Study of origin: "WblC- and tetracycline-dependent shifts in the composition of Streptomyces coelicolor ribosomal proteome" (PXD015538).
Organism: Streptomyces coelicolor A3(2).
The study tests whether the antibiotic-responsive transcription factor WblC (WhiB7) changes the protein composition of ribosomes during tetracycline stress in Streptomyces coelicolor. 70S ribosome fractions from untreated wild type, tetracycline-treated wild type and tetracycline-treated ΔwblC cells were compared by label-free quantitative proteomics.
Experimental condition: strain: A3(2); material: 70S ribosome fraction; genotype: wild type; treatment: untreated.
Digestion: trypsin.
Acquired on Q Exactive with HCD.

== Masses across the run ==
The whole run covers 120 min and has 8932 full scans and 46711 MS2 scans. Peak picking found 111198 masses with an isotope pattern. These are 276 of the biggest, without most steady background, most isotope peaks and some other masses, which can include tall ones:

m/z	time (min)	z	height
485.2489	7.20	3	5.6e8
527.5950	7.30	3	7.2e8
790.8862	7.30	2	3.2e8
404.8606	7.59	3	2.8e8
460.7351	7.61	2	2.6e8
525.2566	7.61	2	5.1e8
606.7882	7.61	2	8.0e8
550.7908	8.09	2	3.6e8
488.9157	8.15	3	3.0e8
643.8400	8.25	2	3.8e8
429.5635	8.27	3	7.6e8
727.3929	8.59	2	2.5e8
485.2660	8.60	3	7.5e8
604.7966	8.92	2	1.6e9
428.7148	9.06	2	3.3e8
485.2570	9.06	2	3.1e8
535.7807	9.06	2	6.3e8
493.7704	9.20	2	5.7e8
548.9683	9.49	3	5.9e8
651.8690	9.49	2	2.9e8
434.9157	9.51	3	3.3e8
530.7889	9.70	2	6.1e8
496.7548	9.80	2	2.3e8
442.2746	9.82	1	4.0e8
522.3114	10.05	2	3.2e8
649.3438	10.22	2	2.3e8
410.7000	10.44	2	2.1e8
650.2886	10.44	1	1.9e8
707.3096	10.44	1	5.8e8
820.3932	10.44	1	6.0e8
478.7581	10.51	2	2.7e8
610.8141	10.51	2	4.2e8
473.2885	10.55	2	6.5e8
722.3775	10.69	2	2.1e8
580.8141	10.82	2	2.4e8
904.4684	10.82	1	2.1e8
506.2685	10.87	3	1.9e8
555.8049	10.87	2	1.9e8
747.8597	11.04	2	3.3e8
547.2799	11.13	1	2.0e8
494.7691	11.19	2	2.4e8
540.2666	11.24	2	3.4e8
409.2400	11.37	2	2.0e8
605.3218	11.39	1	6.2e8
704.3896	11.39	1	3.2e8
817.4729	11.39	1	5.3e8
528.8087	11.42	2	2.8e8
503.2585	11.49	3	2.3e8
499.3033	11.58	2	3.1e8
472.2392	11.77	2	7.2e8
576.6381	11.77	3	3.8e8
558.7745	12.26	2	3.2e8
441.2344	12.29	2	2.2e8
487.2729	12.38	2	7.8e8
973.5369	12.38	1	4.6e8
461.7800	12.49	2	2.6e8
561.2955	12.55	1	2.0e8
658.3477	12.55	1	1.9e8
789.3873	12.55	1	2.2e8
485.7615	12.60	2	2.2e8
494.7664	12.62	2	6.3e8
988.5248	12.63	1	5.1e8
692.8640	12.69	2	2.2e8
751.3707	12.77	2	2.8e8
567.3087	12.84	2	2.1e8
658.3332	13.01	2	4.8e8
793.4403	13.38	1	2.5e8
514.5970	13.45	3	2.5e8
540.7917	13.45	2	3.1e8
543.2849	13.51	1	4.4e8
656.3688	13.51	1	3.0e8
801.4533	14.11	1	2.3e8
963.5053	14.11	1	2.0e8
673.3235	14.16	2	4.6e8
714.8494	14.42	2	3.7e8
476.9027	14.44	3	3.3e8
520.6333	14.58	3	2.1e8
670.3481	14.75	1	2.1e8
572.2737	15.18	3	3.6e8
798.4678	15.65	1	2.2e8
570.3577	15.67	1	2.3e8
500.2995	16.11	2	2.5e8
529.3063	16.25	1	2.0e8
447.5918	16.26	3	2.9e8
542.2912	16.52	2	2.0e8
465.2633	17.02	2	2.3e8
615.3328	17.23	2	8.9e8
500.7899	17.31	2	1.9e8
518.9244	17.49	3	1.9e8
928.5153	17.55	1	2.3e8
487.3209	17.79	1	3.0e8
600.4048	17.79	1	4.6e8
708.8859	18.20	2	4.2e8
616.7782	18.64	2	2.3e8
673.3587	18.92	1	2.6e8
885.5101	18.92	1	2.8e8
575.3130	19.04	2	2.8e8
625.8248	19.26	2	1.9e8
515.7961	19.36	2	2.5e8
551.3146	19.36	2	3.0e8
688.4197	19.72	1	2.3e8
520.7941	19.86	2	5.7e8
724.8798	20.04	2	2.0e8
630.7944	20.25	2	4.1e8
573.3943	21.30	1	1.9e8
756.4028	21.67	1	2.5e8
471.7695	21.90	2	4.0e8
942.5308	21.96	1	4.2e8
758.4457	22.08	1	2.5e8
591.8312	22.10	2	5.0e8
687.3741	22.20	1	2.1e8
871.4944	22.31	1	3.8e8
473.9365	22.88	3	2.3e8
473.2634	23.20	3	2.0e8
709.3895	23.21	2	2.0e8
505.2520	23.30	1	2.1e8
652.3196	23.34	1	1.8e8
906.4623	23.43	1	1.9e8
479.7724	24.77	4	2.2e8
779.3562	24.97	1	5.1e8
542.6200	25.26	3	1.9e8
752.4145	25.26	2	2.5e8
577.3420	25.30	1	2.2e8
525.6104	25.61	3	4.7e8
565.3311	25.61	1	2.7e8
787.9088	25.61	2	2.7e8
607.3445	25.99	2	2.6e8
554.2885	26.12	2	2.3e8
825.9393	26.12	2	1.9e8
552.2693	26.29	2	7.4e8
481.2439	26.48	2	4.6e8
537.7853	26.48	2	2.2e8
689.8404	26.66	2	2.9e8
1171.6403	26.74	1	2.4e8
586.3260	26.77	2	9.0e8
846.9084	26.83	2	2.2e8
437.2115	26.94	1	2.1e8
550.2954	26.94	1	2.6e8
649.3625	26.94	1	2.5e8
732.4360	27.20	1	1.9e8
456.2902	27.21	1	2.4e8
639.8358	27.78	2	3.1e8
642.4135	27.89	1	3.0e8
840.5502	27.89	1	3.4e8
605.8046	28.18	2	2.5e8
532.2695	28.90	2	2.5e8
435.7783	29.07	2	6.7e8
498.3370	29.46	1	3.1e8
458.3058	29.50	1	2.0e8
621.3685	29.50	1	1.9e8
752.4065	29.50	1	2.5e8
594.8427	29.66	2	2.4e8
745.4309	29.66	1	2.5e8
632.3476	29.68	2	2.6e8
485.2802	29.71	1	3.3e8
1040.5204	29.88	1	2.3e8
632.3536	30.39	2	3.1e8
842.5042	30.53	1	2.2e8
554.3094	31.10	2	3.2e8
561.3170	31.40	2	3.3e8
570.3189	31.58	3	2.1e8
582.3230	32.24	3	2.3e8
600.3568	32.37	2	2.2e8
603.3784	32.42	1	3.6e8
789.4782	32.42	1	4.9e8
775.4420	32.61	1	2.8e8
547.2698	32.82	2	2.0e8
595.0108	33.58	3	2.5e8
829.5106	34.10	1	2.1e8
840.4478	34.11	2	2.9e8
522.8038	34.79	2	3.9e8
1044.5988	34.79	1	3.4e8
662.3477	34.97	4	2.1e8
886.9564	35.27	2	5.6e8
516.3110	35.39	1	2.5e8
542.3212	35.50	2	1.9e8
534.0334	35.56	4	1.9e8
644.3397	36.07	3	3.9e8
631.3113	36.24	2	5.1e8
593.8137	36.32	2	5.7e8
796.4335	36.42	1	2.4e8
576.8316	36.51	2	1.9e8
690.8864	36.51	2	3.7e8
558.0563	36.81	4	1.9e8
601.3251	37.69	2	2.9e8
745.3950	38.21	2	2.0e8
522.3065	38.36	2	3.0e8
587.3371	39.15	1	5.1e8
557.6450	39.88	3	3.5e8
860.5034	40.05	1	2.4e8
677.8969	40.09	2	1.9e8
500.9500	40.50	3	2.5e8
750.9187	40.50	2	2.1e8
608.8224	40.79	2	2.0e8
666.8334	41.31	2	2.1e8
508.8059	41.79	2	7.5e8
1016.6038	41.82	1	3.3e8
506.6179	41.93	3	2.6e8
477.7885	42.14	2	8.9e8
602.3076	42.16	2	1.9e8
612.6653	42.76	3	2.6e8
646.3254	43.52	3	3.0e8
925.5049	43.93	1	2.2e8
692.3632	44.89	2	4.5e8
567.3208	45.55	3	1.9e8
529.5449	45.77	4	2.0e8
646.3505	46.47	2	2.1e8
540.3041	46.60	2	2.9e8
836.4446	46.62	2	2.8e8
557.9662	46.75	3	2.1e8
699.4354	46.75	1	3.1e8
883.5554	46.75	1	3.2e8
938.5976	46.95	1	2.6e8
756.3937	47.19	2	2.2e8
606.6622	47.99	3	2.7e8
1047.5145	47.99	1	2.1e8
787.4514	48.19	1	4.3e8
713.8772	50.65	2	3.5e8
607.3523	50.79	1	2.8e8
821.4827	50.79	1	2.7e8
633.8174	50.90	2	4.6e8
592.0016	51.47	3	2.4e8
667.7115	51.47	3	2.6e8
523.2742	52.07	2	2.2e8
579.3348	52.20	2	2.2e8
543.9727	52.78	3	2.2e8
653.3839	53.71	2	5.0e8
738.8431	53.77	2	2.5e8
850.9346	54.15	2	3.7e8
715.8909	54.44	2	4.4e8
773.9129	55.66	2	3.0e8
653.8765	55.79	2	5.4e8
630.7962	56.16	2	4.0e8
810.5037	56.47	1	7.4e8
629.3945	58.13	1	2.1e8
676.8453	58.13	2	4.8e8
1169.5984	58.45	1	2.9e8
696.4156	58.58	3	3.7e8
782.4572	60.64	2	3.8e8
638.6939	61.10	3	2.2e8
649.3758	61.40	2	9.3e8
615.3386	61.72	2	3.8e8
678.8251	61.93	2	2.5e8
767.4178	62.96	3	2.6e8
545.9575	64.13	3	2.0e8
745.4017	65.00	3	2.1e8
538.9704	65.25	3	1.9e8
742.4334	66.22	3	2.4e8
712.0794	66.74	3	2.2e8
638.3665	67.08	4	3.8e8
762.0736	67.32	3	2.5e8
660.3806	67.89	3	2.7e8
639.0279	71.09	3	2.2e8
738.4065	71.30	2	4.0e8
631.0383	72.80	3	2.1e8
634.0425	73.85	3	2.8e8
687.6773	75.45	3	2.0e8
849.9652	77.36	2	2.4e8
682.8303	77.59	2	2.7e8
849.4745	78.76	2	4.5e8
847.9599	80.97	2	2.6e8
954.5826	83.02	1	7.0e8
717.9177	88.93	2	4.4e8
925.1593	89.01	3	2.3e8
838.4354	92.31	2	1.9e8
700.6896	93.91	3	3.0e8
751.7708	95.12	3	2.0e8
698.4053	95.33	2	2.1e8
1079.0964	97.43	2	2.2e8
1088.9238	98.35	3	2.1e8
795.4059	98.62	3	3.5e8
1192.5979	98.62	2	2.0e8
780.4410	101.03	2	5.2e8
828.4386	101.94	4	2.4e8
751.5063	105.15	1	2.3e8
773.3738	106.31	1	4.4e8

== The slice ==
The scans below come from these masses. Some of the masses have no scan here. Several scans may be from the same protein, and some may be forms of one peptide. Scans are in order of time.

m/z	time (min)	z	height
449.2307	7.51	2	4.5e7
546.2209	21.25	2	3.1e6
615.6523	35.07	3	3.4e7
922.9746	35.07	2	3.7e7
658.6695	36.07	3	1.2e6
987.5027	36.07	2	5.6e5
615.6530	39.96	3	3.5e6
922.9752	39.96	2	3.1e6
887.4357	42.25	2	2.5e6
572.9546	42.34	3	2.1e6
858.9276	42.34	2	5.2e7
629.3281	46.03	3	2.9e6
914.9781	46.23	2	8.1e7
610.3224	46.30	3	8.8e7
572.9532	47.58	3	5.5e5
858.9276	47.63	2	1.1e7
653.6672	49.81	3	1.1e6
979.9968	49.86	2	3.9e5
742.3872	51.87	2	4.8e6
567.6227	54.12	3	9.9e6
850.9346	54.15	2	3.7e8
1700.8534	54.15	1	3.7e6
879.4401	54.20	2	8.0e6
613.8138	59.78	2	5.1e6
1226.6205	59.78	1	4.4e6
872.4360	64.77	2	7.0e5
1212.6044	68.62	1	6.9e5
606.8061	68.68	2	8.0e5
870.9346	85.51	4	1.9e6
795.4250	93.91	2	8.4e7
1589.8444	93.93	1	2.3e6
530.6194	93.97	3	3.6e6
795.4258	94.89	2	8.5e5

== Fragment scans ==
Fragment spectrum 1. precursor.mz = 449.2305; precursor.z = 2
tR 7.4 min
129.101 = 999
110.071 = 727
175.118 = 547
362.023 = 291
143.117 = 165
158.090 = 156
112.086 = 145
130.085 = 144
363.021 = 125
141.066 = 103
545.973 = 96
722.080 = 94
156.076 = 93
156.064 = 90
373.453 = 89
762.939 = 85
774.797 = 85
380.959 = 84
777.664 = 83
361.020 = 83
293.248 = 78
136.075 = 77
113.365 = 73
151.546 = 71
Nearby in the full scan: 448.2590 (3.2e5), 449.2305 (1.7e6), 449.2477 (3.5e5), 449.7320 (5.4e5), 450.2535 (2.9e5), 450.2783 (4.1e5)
Annotated peaks: no assignments
Possible peptides: no reliable match

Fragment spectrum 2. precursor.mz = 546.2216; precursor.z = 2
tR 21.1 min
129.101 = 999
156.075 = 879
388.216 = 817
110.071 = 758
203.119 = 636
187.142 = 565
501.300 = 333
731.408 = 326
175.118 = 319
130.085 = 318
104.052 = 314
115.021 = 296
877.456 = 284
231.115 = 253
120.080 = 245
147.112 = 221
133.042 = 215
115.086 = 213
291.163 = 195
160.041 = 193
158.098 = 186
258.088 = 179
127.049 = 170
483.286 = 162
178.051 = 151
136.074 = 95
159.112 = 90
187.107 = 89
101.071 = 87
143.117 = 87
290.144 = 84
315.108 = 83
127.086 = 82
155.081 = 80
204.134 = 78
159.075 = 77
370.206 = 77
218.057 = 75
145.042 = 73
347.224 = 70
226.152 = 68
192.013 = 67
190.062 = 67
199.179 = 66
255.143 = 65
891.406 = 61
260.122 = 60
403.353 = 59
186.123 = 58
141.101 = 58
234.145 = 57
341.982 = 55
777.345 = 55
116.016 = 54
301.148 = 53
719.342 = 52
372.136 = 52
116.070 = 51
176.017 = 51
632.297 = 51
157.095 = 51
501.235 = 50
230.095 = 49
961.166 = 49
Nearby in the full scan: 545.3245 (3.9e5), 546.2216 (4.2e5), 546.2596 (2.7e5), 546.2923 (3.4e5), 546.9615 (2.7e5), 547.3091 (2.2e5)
Annotated peaks:
156.075: y1+
255.143: y2+
218.057: b2+
315.108: b3+
133.042: a1+
190.062: a2+
110.071: immonium H
120.080: immonium F
Possible peptides: {"C[+57.0215]GPC[+57.0215]NTFVH": "unlikely, 35%"}

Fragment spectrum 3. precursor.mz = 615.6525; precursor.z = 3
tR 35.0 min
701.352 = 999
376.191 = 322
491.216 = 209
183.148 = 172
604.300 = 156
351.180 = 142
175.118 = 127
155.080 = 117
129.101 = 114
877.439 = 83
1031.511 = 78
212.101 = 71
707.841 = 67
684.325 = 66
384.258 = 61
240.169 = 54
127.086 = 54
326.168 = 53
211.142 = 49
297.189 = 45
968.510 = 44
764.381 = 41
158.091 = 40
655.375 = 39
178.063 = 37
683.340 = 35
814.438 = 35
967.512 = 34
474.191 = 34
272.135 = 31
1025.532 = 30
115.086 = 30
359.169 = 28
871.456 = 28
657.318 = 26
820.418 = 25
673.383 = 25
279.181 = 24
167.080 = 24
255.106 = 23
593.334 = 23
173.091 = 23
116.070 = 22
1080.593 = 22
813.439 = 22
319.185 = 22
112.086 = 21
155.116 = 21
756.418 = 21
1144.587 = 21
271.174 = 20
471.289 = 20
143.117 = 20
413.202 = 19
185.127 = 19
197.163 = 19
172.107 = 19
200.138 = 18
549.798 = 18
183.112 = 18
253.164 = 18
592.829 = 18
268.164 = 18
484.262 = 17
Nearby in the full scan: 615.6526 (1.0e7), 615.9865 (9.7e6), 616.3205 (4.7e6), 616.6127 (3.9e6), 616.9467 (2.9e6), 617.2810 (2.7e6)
Annotated peaks:
175.118: y1+
376.191: y3+
491.216: y4+
604.300: y5+
701.352: y6+
351.180: y6++
814.438: y7+
871.456: y8+
968.510: y9+
1025.532: y10+
200.138: b2+
271.174: b3+
384.258: b4+
471.289: b5+
673.383: b7+
820.418: b8+
877.439: b9+
1031.511: b11+
1144.587: b12+
158.091: y1-NH3+
272.135: y2-NH3+
474.191: y4-NH3+
683.340: y6-H2O+
684.325: y6-NH3+
183.112: b2-NH3+
253.164: b3-H2O+
127.086: b3-H2O++
655.375: b7-H2O+
756.418: b8-CH4SO+
813.439: b9-CH4SO+
967.512: b11-CH4SO+
1080.593: b12-CH4SO+
155.080: internal-GP
183.148: internal-IP-CO
185.127: internal-AL
211.142: internal-IP
212.101: internal-GPG
268.164: internal-PGI
326.168: internal-PLD
413.202: internal-PLDS
112.086: immonium R-NH3
Possible peptides: {"KAALSTTM[+15.9949]GPGIPLDSNR": "confident, 99%"}

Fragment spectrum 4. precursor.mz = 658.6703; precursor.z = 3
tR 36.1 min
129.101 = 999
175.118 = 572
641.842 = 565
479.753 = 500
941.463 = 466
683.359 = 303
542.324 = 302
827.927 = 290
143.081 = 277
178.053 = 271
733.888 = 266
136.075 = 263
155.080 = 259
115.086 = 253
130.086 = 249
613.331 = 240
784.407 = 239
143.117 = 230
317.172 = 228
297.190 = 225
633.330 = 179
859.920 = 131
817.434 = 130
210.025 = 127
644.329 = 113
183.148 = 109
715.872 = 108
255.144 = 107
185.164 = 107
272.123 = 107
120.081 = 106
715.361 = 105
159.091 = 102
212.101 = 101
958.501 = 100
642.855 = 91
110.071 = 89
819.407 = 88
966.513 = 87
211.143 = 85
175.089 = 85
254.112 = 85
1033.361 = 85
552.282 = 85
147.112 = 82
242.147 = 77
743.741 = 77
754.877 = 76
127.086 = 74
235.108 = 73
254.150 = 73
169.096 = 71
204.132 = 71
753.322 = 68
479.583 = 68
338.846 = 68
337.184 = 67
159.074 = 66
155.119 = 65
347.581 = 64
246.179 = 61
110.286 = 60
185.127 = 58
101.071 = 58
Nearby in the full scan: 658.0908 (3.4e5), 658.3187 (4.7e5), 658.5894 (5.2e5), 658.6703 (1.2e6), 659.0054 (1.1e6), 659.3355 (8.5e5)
Annotated peaks:
175.118: y1+
317.172: y5++
958.501: y8+
479.753: y8++
613.331: y11++
641.842: y12++
715.361: y13++
859.920: y16++
143.081: b2+
633.330: y12-NH3++
683.359: y13-CH4SO++
827.927: y16-CH4SO++
115.086: a2+
212.101: internal-GPG
Possible peptides: {"AALSTTM[+15.9949]GPGIPLDSNRTR": "probable, 90%"}

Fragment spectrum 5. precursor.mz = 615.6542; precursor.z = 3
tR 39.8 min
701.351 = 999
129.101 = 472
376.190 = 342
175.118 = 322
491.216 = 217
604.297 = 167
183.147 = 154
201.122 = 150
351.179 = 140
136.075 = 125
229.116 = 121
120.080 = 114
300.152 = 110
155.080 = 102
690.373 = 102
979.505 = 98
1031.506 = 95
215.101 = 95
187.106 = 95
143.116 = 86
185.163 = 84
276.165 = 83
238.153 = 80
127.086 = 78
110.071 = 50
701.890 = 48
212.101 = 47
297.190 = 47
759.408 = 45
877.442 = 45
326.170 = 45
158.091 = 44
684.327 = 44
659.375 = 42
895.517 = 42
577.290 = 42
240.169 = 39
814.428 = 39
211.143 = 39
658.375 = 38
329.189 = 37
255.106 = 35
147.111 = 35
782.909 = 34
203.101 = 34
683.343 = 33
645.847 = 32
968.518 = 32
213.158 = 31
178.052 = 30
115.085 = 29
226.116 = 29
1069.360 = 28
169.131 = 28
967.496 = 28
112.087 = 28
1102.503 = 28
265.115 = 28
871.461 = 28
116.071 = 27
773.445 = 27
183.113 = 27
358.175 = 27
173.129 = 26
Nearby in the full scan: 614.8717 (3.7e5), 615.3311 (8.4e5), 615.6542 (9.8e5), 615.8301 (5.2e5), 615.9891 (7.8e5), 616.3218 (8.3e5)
The same precursor as scan 3, but 5 min later. Shared peaks include that scan's y3+, y4+, y5+, y6+, y6++, y7+, y8+ and y9+.
Annotated peaks:
175.118: y1+
376.190: y3+
491.216: y4+
604.297: y5+
701.351: y6+
351.179: y6++
814.428: y7+
871.461: y8+
968.518: y9+
877.442: b9+
1031.506: b11+
158.091: y1-NH3+
358.175: y3-H2O+
683.343: y6-H2O+
684.327: y6-NH3+
183.113: b2-NH3+
127.086: b3-H2O++
155.080: internal-GP
173.129: internal-LS-CO
183.147: internal-IP-CO
201.122: internal-LS
203.101: internal-TT
211.143: internal-IP
212.101: internal-GPG
229.116: internal-LD
326.170: internal-PLD
112.087: immonium R-NH3
Possible peptides: {"KAALSTTM[+15.9949]GPGIPLDSNR": "probable, 90%"}

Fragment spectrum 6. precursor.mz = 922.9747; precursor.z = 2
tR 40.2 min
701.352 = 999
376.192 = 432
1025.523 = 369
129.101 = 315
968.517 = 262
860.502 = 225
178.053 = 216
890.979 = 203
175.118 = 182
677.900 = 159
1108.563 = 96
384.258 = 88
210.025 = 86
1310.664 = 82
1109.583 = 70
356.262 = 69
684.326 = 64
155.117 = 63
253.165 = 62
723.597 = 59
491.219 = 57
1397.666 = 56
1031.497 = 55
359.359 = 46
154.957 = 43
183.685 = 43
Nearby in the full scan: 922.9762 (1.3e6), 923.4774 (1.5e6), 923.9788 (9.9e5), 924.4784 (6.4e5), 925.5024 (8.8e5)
Same neutral mass as scan 3, in a different charge state, but 5 min later. The peaks in common include scan 3's b4+, b11+, y1+, y3+, y4+, y6+, y9+ and y10+.
Annotated peaks:
175.118: y1+
376.192: y3+
491.219: y4+
701.352: y6+
968.517: y9+
1025.523: y10+
384.258: b4+
1031.497: b11+
684.326: y6-NH3+
1108.563: y11-CH4SO+
1310.664: y13-CH4SO+
253.165: b3-H2O+
356.262: a4+
890.979: precursor-CH4SO++
Possible peptides: {"KAALSTTM[+15.9949]GPGIPLDSNR": "probable, 90%"}

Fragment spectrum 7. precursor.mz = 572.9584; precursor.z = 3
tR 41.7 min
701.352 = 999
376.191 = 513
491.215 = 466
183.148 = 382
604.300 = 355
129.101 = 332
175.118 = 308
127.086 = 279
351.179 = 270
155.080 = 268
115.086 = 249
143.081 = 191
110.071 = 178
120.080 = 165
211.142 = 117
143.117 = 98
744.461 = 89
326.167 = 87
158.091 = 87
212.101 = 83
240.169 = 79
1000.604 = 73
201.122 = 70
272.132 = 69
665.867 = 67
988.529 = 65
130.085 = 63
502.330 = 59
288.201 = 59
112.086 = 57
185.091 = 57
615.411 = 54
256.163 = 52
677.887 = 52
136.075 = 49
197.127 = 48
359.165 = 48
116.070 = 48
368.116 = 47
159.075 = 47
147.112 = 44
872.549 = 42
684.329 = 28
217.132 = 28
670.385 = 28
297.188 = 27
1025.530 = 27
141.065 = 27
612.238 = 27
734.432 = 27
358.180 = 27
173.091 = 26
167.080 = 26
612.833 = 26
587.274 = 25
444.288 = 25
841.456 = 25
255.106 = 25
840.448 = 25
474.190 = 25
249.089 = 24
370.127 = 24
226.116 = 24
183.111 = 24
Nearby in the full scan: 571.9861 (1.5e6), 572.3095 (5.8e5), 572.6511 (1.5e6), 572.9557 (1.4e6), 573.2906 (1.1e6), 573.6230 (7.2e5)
Relative to scan 6, the neutral mass is about 128.08 Da lighter. Recurring here: that scan's y1+, y3+, y4+, y6+ and y10+.
Annotated peaks:
175.118: y1+
376.191: y3+
491.215: y4+
604.300: y5+
701.352: y6+
351.179: y6++
1025.530: y10+
143.081: b2+
256.163: b3+
158.091: y1-NH3+
272.132: y2-NH3+
358.180: y3-H2O+
359.165: y3-NH3+
474.190: y4-NH3+
587.274: y5-NH3+
684.329: y6-NH3+
115.086: a2+
127.086: internal-GP-CO
155.080: internal-GP
183.111: internal-LS-H2O
183.148: internal-IP-CO
201.122: internal-LS
211.142: internal-IP
212.101: internal-GPG
249.089: internal-TM[+15.9949]
326.167: internal-PLD
112.086: immonium R-NH3
Possible peptides: {"AALSTTM[+15.9949]GPGIPLDSNR": "probable, 90%"}

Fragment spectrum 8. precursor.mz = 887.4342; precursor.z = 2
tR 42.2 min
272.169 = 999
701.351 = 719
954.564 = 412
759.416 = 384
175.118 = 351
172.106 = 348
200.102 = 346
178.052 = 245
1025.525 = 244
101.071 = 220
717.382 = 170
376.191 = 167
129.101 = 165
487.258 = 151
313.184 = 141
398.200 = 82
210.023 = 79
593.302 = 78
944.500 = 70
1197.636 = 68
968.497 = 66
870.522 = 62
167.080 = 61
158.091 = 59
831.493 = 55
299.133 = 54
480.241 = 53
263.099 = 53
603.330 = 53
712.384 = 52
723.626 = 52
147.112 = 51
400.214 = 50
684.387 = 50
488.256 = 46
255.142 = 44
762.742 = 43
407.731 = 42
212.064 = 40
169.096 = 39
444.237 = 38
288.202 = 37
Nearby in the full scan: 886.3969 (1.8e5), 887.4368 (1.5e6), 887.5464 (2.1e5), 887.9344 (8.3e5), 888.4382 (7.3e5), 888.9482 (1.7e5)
Against scan 7, the neutral mass is about 57.00 Da heavier. The peaks in common include that scan's y1+, y3+, y6+ and y10+.
Annotated peaks:
175.118: y1+
376.191: y3+
701.351: y6+
968.497: y9+
1025.525: y10+
200.102: b2+
313.184: b3+
400.214: b4+
158.091: y1-NH3+
101.071: a1+
172.106: a2+
Possible peptides: {"[+57.0215]-AALSTTM[+15.9949]GPGIPLDSNR": "likely, 75%"}

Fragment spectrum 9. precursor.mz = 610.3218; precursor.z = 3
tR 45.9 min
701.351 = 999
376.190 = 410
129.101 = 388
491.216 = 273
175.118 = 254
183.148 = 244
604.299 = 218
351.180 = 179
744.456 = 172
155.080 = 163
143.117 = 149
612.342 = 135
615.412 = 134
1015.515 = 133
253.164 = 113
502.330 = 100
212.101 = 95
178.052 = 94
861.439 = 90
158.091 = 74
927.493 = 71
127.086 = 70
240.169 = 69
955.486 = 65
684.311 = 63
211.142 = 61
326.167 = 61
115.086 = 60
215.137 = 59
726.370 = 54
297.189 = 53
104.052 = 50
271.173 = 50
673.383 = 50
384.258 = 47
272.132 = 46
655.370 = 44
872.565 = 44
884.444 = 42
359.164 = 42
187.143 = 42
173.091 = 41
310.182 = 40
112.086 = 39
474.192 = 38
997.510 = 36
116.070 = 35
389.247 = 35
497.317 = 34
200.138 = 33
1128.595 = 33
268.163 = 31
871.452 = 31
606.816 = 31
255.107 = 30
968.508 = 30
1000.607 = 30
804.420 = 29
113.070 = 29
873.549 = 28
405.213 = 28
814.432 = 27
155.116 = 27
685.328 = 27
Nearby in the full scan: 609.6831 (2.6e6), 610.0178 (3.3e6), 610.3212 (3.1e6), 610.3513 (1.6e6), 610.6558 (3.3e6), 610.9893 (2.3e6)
Relative to scan 6, this peptide measures about 15.99 Da lighter. The peaks in common include that scan's b4+, y1+, y3+, y4+, y6+ and y9+. Shifted by that mass: scan 6's b11+ to 1015.515.
Annotated peaks:
175.118: y1+
376.190: y3+
491.216: y4+
604.299: y5+
701.351: y6+
351.180: y6++
814.432: y7+
871.452: y8+
968.508: y9+
200.138: b2+
271.173: b3+
384.258: b4+
673.383: b7+
804.420: b8+
861.439: b9+
1015.515: b11+
1128.595: b12+
158.091: y1-NH3+
272.132: y2-NH3+
359.164: y3-NH3+
474.192: y4-NH3+
253.164: b3-H2O+
127.086: b3-H2O++
655.370: b7-H2O+
997.510: b11-H2O+
155.080: internal-GP
183.148: internal-IP-CO
211.142: internal-IP
212.101: internal-GPG
268.163: internal-PGI
326.167: internal-PLD
104.052: immonium M
112.086: immonium R-NH3
Possible peptides: {"KAALSTTMGPGIPLDSNR": "confident, 99%"}

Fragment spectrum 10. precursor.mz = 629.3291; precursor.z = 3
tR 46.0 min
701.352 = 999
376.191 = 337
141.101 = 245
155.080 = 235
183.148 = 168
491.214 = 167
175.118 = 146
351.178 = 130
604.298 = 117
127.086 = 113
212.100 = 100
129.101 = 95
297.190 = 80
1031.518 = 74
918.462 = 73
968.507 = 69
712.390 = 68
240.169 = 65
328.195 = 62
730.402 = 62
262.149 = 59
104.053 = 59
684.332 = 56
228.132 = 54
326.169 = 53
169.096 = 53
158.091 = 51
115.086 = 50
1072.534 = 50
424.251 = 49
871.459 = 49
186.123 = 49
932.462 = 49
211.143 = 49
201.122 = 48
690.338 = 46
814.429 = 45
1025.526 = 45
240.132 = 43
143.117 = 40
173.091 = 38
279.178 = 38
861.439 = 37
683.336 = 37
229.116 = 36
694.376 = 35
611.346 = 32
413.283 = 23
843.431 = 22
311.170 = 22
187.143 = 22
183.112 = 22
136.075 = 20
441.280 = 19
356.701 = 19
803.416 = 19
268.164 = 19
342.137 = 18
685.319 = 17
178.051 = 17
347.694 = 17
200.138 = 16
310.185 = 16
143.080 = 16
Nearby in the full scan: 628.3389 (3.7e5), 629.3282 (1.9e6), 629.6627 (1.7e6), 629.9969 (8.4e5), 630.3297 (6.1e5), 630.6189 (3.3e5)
Against scan 9, the neutral mass is about 57.02 Da heavier. The peaks in common include that scan's y3+, y4+, y5+, y6+, y6++, y7+, y8+ and y9+. Shifted by that mass: that scan's b3+ to 328.195, b4+ to 441.280, b7+ to 730.402, b8+ to 861.439, b9+ to 918.462.
Annotated peaks:
175.118: y1+
376.191: y3+
491.214: y4+
604.298: y5+
701.352: y6+
351.178: y6++
814.429: y7+
871.459: y8+
968.507: y9+
1025.526: y10+
186.123: b1+
328.195: b3+
441.280: b4+
730.402: b7+
861.439: b8+
918.462: b9+
1072.534: b11+
158.091: y1-NH3+
683.336: y6-H2O+
240.132: b2-NH3+
310.185: b3-H2O+
311.170: b3-NH3+
424.251: b4-NH3+
611.346: b6-H2O+
712.390: b7-H2O+
356.701: b7-H2O++
843.431: b8-H2O+
413.283: a4+
115.086: internal-AA-CO
127.086: internal-GP-CO
143.080: internal-AA
155.080: internal-GP
183.112: internal-LS-H2O
183.148: internal-IP-CO
201.122: internal-LS
211.143: internal-IP
212.100: internal-GPG
229.116: internal-LD
268.164: internal-PGI
326.169: internal-PLD
104.053: immonium M
Possible peptides: {"[+57.0215]-KAALSTTMGPGIPLDSNR": "likely, 70%"}

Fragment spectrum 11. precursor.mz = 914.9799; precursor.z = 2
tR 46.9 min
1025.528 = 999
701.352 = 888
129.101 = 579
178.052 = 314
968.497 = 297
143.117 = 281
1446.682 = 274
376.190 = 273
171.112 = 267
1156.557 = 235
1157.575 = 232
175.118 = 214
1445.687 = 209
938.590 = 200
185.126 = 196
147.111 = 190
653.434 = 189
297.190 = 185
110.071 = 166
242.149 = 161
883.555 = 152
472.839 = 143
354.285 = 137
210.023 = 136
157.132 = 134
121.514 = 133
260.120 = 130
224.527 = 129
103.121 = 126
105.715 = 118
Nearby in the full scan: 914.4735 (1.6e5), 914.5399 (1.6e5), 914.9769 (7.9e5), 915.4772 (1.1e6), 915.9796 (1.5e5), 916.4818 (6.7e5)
The same neutral mass as scan 9, in a different charge state. Shared peaks include that scan's y1+, y3+, y6+ and y9+.
Annotated peaks:
175.118: y1+
376.190: y3+
701.352: y6+
968.497: y9+
1025.528: y10+
1156.557: y11+
1445.687: y14+
143.117: internal-GI-CO
157.132: internal-AL-CO
171.112: internal-GI
185.126: internal-AL
1446.682: y14+ M+1
Possible peptides: {"KAALSTTMGPGIPLDSNR": "probable, 90%"}

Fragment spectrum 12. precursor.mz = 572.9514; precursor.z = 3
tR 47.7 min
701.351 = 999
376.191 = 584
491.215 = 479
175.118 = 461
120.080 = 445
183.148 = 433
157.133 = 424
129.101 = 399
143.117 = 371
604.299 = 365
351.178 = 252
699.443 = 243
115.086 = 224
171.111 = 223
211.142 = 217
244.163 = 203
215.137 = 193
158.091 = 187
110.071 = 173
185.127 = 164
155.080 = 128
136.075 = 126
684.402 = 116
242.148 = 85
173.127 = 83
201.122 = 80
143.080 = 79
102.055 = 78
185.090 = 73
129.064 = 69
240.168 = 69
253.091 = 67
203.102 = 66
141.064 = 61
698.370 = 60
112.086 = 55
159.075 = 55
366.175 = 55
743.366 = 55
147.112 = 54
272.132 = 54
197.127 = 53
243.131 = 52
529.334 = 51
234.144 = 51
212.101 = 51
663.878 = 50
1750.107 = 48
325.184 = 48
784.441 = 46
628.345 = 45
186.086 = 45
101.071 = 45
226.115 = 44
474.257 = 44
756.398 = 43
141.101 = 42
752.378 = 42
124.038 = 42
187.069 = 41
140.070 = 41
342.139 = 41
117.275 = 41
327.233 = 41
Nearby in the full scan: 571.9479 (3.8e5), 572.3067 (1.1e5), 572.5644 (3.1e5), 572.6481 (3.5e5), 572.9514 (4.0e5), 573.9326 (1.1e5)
Same precursor as scan 7, but 6 min later. Shared peaks include that scan's b2+, y1+, y3+, y4+, y5+, y6+ and y6++.
Annotated peaks:
175.118: y1+
376.191: y3+
491.215: y4+
604.299: y5+
701.351: y6+
351.178: y6++
143.080: b2+
158.091: y1-NH3+
272.132: y2-NH3+
325.184: b4-H2O+
115.086: a2+
212.101: internal-GPG
112.086: immonium R-NH3
Possible peptides: {"AALSTTM[+15.9949]GPGIPLDSNR": "probable, 90%"}

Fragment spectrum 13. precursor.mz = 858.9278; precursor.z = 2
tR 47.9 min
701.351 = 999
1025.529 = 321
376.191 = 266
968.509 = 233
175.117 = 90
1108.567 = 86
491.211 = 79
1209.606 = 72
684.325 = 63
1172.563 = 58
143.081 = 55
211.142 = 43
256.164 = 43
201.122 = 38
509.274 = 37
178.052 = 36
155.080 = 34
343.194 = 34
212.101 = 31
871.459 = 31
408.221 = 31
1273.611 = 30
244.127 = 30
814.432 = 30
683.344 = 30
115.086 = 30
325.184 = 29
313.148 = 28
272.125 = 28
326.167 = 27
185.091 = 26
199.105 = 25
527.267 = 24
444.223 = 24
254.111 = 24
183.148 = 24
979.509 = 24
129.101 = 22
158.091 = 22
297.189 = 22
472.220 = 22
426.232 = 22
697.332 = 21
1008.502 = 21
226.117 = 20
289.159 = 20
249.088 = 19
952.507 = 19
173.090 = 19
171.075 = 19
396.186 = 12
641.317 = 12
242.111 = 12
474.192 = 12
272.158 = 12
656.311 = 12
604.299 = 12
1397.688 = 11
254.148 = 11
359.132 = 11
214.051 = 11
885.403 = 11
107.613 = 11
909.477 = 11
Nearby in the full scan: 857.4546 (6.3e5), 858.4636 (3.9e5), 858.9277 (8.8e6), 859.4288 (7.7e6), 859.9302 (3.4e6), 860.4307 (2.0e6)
Same neutral mass as scan 12, in a different charge state and at about the same time. Shared peaks include that scan's b2+, y1+, y3+, y5+ and y6+.
Annotated peaks:
175.117: y1+
289.159: y2+
376.191: y3+
604.299: y5+
701.351: y6+
814.432: y7+
871.459: y8+
968.509: y9+
1025.529: y10+
1172.563: y11+
1273.611: y12+
143.081: b2+
256.164: b3+
343.194: b4+
158.091: y1-NH3+
474.192: y4-NH3+
683.344: y6-H2O+
684.325: y6-NH3+
1008.502: y10-NH3+
1108.567: y11-CH4SO+
1209.606: y12-CH4SO+
1397.688: y14-CH4SO+
325.184: b4-H2O+
426.232: b5-H2O+
885.403: b10-H2O+
952.507: b11-CH4SO+
115.086: a2+
155.080: internal-GP
183.148: internal-IP-CO
201.122: internal-LS
211.142: internal-IP
212.101: internal-GPG
249.088: internal-TM[+15.9949]
254.148: internal-ALS-H2O
272.158: internal-ALS
326.167: internal-PLD
359.132: internal-M[+15.9949]GPG
Possible peptides: {"AALSTTM[+15.9949]GPGIPLDSNR": "confident, 99%"}

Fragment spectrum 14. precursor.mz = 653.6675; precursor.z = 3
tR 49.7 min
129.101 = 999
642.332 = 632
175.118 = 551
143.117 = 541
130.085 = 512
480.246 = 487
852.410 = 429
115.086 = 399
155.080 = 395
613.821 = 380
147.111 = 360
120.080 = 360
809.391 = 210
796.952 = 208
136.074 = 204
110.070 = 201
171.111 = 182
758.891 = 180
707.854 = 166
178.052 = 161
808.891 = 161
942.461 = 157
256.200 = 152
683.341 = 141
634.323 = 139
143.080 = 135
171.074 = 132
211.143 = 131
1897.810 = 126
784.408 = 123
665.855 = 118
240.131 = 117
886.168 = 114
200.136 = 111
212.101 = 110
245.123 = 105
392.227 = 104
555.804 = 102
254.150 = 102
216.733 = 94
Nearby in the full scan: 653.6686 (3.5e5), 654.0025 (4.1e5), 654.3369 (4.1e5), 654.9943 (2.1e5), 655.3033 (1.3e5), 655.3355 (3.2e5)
Against scan 4, this peptide measures about 15.01 Da lighter. Shared peaks include that scan's b2+ and y1+. Moved by the same mass, divided by the ion's charge: that scan's y13++ to 707.854, y16++ to 852.410.
Annotated peaks:
175.118: y1+
634.323: y5+
480.246: y8++
613.821: y11++
642.332: y12++
707.854: y13++
808.891: y15++
852.410: y16++
143.080: b2+
942.461: y8-NH3+
115.086: a2+
212.101: internal-GPG
809.391: y15++ M+1
Possible peptides: {"AALSTTMGPGIPLDSN[+0.9840]RTR": "probable, 95%"}

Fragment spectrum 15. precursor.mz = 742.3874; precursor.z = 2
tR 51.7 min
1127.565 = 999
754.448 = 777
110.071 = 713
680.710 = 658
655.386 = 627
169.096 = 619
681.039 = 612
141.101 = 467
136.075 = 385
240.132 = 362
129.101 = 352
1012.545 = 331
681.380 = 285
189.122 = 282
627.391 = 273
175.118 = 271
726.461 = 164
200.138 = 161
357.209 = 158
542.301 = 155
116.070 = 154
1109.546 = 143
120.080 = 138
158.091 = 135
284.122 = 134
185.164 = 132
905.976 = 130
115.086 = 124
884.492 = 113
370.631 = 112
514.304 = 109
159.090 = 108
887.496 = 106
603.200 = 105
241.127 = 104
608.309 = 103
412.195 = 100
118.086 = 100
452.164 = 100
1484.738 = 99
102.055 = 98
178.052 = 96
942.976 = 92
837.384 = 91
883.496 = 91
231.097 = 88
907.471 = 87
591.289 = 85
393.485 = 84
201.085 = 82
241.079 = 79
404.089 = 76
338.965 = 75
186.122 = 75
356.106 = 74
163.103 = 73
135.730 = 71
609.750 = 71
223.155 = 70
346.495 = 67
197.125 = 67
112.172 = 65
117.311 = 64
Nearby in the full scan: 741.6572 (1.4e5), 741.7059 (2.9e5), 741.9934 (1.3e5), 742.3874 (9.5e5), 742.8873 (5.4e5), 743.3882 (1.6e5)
Annotated peaks:
118.086: y1+
189.122: y2+
357.209: y4+
542.301: b4+
655.386: b5+
754.448: b6+
883.496: b7+
1012.545: b8+
1127.565: b9+
412.195: b3-NH3+
1109.546: b9-H2O+
514.304: a4+
627.391: a5+
726.461: a6+
240.132: internal-PAA
284.122: internal-DPA
102.055: immonium E
Possible peptides: {"[+57.0215]-TRNLLVEEDPAAV": "likely, 65%"}

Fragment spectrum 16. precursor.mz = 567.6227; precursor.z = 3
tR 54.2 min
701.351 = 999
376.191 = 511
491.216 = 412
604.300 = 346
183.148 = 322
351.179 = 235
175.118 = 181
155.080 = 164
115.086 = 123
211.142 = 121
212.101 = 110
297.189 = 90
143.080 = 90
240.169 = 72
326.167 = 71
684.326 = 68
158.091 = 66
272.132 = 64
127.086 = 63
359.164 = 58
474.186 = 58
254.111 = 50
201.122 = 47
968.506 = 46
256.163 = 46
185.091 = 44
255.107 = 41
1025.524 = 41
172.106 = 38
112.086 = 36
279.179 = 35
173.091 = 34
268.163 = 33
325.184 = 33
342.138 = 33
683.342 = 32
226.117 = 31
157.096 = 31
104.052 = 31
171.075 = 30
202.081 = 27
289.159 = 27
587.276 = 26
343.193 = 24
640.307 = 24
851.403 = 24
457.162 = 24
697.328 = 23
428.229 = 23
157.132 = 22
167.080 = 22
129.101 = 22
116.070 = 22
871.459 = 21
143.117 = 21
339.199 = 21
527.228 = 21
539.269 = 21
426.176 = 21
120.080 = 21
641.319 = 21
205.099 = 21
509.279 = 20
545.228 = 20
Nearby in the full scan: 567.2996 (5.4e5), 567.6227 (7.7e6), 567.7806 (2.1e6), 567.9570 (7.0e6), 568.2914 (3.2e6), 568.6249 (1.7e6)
Against scan 12, this peptide measures about 15.99 Da lighter. Recurring here: that scan's b2+, y1+, y3+, y4+, y5+, y6+ and y6++.
Annotated peaks:
175.118: y1+
289.159: y2+
376.191: y3+
491.216: y4+
604.300: y5+
701.351: y6+
351.179: y6++
871.459: y8+
968.506: y9+
1025.524: y10+
143.080: b2+
256.163: b3+
343.193: b4+
158.091: y1-NH3+
272.132: y2-NH3+
359.164: y3-NH3+
474.186: y4-NH3+
587.276: y5-NH3+
683.342: y6-H2O+
684.326: y6-NH3+
325.184: b4-H2O+
115.086: a2+
127.086: internal-GP-CO
155.080: internal-GP
183.148: internal-IP-CO
201.122: internal-LS
202.081: internal-SN
211.142: internal-IP
212.101: internal-GPG
268.163: internal-PGI
326.167: internal-PLD
104.052: immonium M
112.086: immonium R-NH3
Possible peptides: {"AALSTTMGPGIPLDSNR": "confident, 99%"}

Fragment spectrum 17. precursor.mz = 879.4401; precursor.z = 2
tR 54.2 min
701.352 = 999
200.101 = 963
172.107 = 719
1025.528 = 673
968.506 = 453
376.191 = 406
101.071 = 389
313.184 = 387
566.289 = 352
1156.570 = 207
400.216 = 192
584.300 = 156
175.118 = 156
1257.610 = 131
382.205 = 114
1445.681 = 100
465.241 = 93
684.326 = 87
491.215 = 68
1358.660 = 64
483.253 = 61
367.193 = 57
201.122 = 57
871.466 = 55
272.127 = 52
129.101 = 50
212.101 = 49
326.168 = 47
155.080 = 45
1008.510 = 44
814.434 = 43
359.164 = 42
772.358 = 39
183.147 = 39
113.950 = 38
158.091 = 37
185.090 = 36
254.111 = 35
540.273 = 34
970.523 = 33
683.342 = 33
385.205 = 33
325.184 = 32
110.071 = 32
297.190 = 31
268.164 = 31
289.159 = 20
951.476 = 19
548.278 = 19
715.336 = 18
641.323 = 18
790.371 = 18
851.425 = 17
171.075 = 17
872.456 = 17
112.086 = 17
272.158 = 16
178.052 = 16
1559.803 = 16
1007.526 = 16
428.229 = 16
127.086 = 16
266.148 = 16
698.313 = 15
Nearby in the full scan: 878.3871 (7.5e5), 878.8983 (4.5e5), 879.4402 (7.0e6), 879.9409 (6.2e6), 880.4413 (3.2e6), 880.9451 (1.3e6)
Against scan 16, the neutral mass is about 57.02 Da heavier. The peaks in common include scan 16's y1+, y2+, y3+, y4+, y6+, y9+ and y10+. Moved by the same mass: that scan's b2+ to 200.101, b3+ to 313.184, b4+ to 400.216.
Annotated peaks:
175.118: y1+
289.159: y2+
376.191: y3+
491.215: y4+
701.352: y6+
814.434: y7+
968.506: y9+
1025.528: y10+
1156.570: y11+
1257.610: y12+
1358.660: y13+
1445.681: y14+
200.101: b2+
313.184: b3+
400.216: b4+
790.371: b8+
158.091: y1-NH3+
359.164: y3-NH3+
683.342: y6-H2O+
684.326: y6-NH3+
951.476: y9-NH3+
1007.526: y10-H2O+
1008.510: y10-NH3+
382.205: b4-H2O+
483.253: b5-H2O+
584.300: b6-H2O+
715.336: b7-H2O+
772.358: b8-H2O+
101.071: a1+
172.107: a2+
127.086: internal-GP-CO
155.080: internal-GP
201.122: internal-LS
212.101: internal-GPG
268.164: internal-PGI
272.158: internal-ALS
325.184: internal-GPGI
326.168: internal-PLD
112.086: immonium R-NH3
Possible peptides: {"[+57.0215]-AALSTTMGPGIPLDSNR": "likely, 75%"}

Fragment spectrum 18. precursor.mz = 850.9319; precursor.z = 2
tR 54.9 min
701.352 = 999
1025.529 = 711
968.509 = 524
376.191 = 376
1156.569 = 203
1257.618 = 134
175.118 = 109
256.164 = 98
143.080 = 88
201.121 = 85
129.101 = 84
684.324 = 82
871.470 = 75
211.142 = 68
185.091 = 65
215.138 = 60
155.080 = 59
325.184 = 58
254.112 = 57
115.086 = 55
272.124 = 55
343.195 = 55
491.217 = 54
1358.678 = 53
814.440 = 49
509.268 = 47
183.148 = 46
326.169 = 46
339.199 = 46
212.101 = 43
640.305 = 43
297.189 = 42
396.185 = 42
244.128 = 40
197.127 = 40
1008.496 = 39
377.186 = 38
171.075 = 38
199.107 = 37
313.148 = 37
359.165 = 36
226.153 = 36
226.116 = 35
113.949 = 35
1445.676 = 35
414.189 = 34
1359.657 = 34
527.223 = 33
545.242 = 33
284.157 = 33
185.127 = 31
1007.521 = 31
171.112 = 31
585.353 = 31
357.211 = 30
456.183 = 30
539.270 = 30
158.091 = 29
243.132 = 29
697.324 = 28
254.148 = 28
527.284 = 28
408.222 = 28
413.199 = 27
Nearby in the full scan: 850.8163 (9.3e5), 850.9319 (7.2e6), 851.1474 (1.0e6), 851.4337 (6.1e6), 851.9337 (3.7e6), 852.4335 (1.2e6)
The same neutral mass as scan 16, at another charge. Recurring here: that scan's b3+, b4+, y1+, y3+, y4+, y6+, y9+ and y10+.
Annotated peaks:
175.118: y1+
376.191: y3+
491.217: y4+
701.352: y6+
814.440: y7+
968.509: y9+
1025.529: y10+
1156.569: y11+
1257.618: y12+
143.080: b2+
256.164: b3+
343.195: b4+
158.091: y1-NH3+
359.165: y3-NH3+
684.324: y6-NH3+
1007.521: y10-H2O+
1008.496: y10-NH3+
325.184: b4-H2O+
527.284: b6-H2O+
115.086: a2+
155.080: internal-GP
171.112: internal-GI
183.148: internal-IP-CO
185.127: internal-AL
201.121: internal-LS
211.142: internal-IP
212.101: internal-GPG
326.169: internal-PLD
413.199: internal-PLDS
Possible peptides: {"AALSTTMGPGIPLDSNR": "confident, 99%"}

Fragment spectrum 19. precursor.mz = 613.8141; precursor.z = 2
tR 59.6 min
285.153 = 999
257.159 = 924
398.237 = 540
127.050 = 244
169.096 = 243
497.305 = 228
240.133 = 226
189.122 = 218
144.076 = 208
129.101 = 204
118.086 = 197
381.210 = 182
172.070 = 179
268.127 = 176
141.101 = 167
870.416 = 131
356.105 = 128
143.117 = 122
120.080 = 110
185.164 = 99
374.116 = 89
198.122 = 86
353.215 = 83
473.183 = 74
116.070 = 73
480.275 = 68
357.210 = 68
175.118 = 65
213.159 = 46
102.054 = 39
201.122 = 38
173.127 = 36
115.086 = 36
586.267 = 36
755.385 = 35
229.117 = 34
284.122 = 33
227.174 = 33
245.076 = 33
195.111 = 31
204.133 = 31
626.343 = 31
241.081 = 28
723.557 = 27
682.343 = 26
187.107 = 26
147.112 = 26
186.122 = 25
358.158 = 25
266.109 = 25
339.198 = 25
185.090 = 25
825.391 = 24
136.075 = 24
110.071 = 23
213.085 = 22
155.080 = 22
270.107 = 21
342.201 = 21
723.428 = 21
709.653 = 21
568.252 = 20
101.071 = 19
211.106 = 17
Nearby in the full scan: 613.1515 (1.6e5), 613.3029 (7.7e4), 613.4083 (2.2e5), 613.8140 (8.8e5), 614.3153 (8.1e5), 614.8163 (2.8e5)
Annotated peaks:
118.086: y1+
189.122: y2+
357.210: y4+
172.070: b1+
285.153: b2+
398.237: b3+
497.305: b4+
626.343: b5+
755.385: b6+
870.416: b7+
339.198: y4-H2O+
268.127: b2-NH3+
381.210: b3-NH3+
480.275: b4-NH3+
144.076: a1+
257.159: a2+
141.101: internal-PA-CO
169.096: internal-PA
185.090: internal-DP-CO
185.164: internal-LV-CO
201.122: internal-VE-CO
211.106: internal-VE-H2O
213.085: internal-DP
213.159: internal-LV
227.174: internal-LL
229.117: internal-VE
240.133: internal-PAA
245.076: internal-ED
284.122: internal-DPA
342.201: internal-LVE
356.105: internal-EED-H2O
358.158: internal-VEE
374.116: internal-EED
473.183: internal-VEED
102.054: immonium E
Possible peptides: {"[+57.0215]-NLLVEEDPAAV": "probable, 90%"}

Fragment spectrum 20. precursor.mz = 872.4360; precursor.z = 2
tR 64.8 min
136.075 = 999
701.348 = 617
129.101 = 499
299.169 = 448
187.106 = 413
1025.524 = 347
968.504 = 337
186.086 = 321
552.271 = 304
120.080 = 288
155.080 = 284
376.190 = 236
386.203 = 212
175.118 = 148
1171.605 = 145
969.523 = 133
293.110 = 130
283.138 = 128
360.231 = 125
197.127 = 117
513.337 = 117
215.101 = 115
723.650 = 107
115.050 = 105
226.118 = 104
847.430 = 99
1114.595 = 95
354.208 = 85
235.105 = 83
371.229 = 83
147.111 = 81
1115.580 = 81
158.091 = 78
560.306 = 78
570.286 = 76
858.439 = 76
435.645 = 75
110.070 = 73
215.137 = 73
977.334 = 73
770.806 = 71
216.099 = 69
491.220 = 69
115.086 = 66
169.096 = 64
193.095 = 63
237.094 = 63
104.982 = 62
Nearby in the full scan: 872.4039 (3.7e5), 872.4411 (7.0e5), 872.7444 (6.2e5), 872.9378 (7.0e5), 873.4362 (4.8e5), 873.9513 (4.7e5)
Relative to scan 18, this peptide measures about 43.01 Da heavier. Recurring here: that scan's y1+, y3+, y4+, y6+, y9+ and y10+. Shifted by that mass: scan 18's b2+ to 186.086, b3+ to 299.169, b4+ to 386.203.
Annotated peaks:
175.118: y1+
376.190: y3+
491.220: y4+
701.348: y6+
968.504: y9+
1025.524: y10+
115.050: b1+
186.086: b2+
299.169: b3+
386.203: b4+
570.286: b6-H2O+
158.091: a2+
Possible peptides: {"[+43.0058]-AALSTTMGPGIPLDSNR": "probable, 90%"}

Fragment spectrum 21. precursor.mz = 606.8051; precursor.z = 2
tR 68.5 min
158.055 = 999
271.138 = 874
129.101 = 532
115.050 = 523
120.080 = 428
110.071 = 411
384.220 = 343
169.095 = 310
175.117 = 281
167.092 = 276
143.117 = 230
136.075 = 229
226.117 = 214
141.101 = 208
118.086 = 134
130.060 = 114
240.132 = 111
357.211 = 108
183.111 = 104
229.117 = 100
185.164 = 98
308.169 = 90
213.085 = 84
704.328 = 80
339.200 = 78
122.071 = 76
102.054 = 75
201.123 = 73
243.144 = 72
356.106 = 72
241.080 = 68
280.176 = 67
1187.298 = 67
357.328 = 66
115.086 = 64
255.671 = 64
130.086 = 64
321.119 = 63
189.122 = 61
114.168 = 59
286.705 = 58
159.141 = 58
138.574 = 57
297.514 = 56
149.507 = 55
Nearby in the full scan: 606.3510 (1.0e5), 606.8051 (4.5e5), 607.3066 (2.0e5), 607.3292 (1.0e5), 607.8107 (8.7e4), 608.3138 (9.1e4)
Compared with scan 19, the neutral mass is about 14.02 Da lighter. The peaks in common include that scan's y1+, y2+ and y4+. Moved by the same mass: that scan's b1+ to 158.055, b2+ to 271.138, b3+ to 384.220.
Annotated peaks:
118.086: y1+
189.122: y2+
357.211: y4+
158.055: b1+
271.138: b2+
384.220: b3+
339.200: y4-H2O+
130.060: a1+
243.144: a2+
240.132: internal-PAA
102.054: immonium E
Possible peptides: {"[+43.0058]-NLLVEEDPAAV": "probable, 90%"}

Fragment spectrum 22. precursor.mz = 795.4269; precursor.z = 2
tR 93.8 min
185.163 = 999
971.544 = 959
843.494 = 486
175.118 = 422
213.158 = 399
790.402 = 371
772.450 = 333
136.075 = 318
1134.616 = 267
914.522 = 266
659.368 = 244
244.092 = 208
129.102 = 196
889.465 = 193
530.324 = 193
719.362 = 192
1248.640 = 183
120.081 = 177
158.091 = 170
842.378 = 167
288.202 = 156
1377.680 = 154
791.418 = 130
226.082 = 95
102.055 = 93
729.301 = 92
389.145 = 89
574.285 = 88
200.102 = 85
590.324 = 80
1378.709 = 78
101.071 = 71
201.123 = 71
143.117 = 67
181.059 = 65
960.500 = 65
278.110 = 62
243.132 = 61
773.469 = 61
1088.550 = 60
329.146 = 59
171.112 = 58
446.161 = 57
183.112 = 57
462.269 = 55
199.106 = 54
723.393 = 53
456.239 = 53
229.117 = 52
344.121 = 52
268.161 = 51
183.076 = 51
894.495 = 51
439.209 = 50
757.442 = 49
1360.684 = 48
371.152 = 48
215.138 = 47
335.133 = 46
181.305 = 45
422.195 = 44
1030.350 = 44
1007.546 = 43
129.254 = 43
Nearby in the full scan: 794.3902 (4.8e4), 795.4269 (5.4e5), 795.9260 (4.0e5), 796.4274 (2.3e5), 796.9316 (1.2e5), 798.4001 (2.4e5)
Annotated peaks:
175.118: y1+
288.202: y2+
530.324: y4+
659.368: y5+
772.450: y6+
843.494: y7+
914.522: y8+
971.544: y9+
1134.616: y10+
1248.640: y11+
1377.680: y12+
213.158: b2+
456.239: b4+
158.091: y1-NH3+
1360.684: y12-NH3+
439.209: b4-NH3+
185.163: a2+
200.102: internal-GAA
201.123: internal-VE-CO
215.138: internal-LE-CO
226.082: internal-EN-H2O
229.117: internal-VE
243.132: internal-LE
244.092: internal-EN
278.110: internal-NY
335.133: internal-NYG
102.055: immonium E
136.075: immonium Y
Possible peptides: {"LVENYGAALEEILR": "confident, 99%"}

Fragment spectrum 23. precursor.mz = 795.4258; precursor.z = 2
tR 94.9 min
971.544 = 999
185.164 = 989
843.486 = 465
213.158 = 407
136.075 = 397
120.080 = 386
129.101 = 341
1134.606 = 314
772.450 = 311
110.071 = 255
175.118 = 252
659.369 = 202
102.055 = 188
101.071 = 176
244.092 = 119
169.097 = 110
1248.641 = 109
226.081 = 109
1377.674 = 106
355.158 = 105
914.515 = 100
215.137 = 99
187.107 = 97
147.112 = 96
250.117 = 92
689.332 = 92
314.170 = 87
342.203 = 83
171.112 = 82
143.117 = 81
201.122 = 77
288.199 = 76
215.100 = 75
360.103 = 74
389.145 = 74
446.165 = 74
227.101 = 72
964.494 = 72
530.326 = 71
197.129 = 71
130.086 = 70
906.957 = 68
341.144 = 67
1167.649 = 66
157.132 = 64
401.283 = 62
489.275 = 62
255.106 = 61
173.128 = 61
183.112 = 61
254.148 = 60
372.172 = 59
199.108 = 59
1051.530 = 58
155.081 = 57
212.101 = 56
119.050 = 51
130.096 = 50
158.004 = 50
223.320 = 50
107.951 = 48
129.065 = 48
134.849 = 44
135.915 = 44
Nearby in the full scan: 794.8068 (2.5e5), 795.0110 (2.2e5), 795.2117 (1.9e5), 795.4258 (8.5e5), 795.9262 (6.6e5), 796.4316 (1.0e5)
The same precursor as scan 22. The peaks in common include scan 22's y5+, y6+, y7+, y8+, y9+, y10+, y11+ and y12+.
Annotated peaks:
175.118: y1+
288.199: y2+
401.283: y3+
530.326: y4+
659.369: y5+
772.450: y6+
843.486: y7+
914.515: y8+
971.544: y9+
1134.606: y10+
1248.641: y11+
1377.674: y12+
213.158: b2+
342.203: b3+
185.164: a2+
101.071: internal-GA-CO
129.065: internal-GA
226.081: internal-EN-H2O
244.092: internal-EN
314.170: internal-ALE
372.172: internal-LEE
102.055: immonium E
136.075: immonium Y
Possible peptides: {"LVENYGAALEEILR": "confident, 99%"}

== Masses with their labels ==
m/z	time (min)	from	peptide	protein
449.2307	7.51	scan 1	unknown	-
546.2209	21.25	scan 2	C[+57.0215]GPC[+57.0215]NTFVH (only a guess)	-
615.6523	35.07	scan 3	KAALSTTM[+15.9949]GPGIPLDSNR	rplA
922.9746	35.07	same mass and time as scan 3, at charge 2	KAALSTTM[+15.9949]GPGIPLDSNR	rplA
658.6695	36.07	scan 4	AALSTTM[+15.9949]GPGIPLDSNRTR	rplA
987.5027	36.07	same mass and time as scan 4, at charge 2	AALSTTM[+15.9949]GPGIPLDSNRTR	rplA
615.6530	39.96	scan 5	KAALSTTM[+15.9949]GPGIPLDSNR	rplA
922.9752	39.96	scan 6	KAALSTTM[+15.9949]GPGIPLDSNR	rplA
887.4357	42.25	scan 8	[+57.0215]-AALSTTM[+15.9949]GPGIPLDSNR (uncertain)	rplA, if the peptide is right
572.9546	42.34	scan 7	AALSTTM[+15.9949]GPGIPLDSNR	rplA
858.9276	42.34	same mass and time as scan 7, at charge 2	AALSTTM[+15.9949]GPGIPLDSNR	rplA
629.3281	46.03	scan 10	[+57.0215]-KAALSTTMGPGIPLDSNR (uncertain)	rplA, if the peptide is right
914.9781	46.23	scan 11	KAALSTTMGPGIPLDSNR	rplA
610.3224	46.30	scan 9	KAALSTTMGPGIPLDSNR	rplA
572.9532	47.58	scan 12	AALSTTM[+15.9949]GPGIPLDSNR	rplA
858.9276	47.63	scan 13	AALSTTM[+15.9949]GPGIPLDSNR	rplA
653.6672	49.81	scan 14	AALSTTMGPGIPLDSN[+0.9840]RTR	rplA
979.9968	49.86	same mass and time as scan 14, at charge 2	AALSTTMGPGIPLDSN[+0.9840]RTR	rplA
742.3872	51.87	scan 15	[+57.0215]-TRNLLVEEDPAAV (uncertain)	rplA, if the peptide is right
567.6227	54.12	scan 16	AALSTTMGPGIPLDSNR	rplA
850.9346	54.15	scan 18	AALSTTMGPGIPLDSNR	rplA
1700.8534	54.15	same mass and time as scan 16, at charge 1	AALSTTMGPGIPLDSNR	rplA
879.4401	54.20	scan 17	[+57.0215]-AALSTTMGPGIPLDSNR (uncertain)	rplA, if the peptide is right
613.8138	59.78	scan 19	[+57.0215]-NLLVEEDPAAV	rplA
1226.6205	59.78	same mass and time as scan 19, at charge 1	[+57.0215]-NLLVEEDPAAV	rplA
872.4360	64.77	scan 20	[+43.0058]-AALSTTMGPGIPLDSNR	rplA
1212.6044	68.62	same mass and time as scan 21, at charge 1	[+43.0058]-NLLVEEDPAAV	rplA
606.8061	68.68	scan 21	[+43.0058]-NLLVEEDPAAV	rplA
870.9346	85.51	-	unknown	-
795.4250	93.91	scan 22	LVENYGAALEEILR	rplA
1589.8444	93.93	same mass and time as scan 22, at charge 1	LVENYGAALEEILR	rplA
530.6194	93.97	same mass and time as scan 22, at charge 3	LVENYGAALEEILR	rplA
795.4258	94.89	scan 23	LVENYGAALEEILR	rplA

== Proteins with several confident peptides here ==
- Scans 3, 4, 5, 6, 7, 9, 11, 12, 13, 14, 16, 18, 19, 20, 21, 22 and 23: 5 peptides of Large ribosomal subunit protein uL1 (rplA, P48950). These scans cover residues 185-198 and 211-241 of its 241 residues. Scans 8, 10, 15 and 17 may belong here too.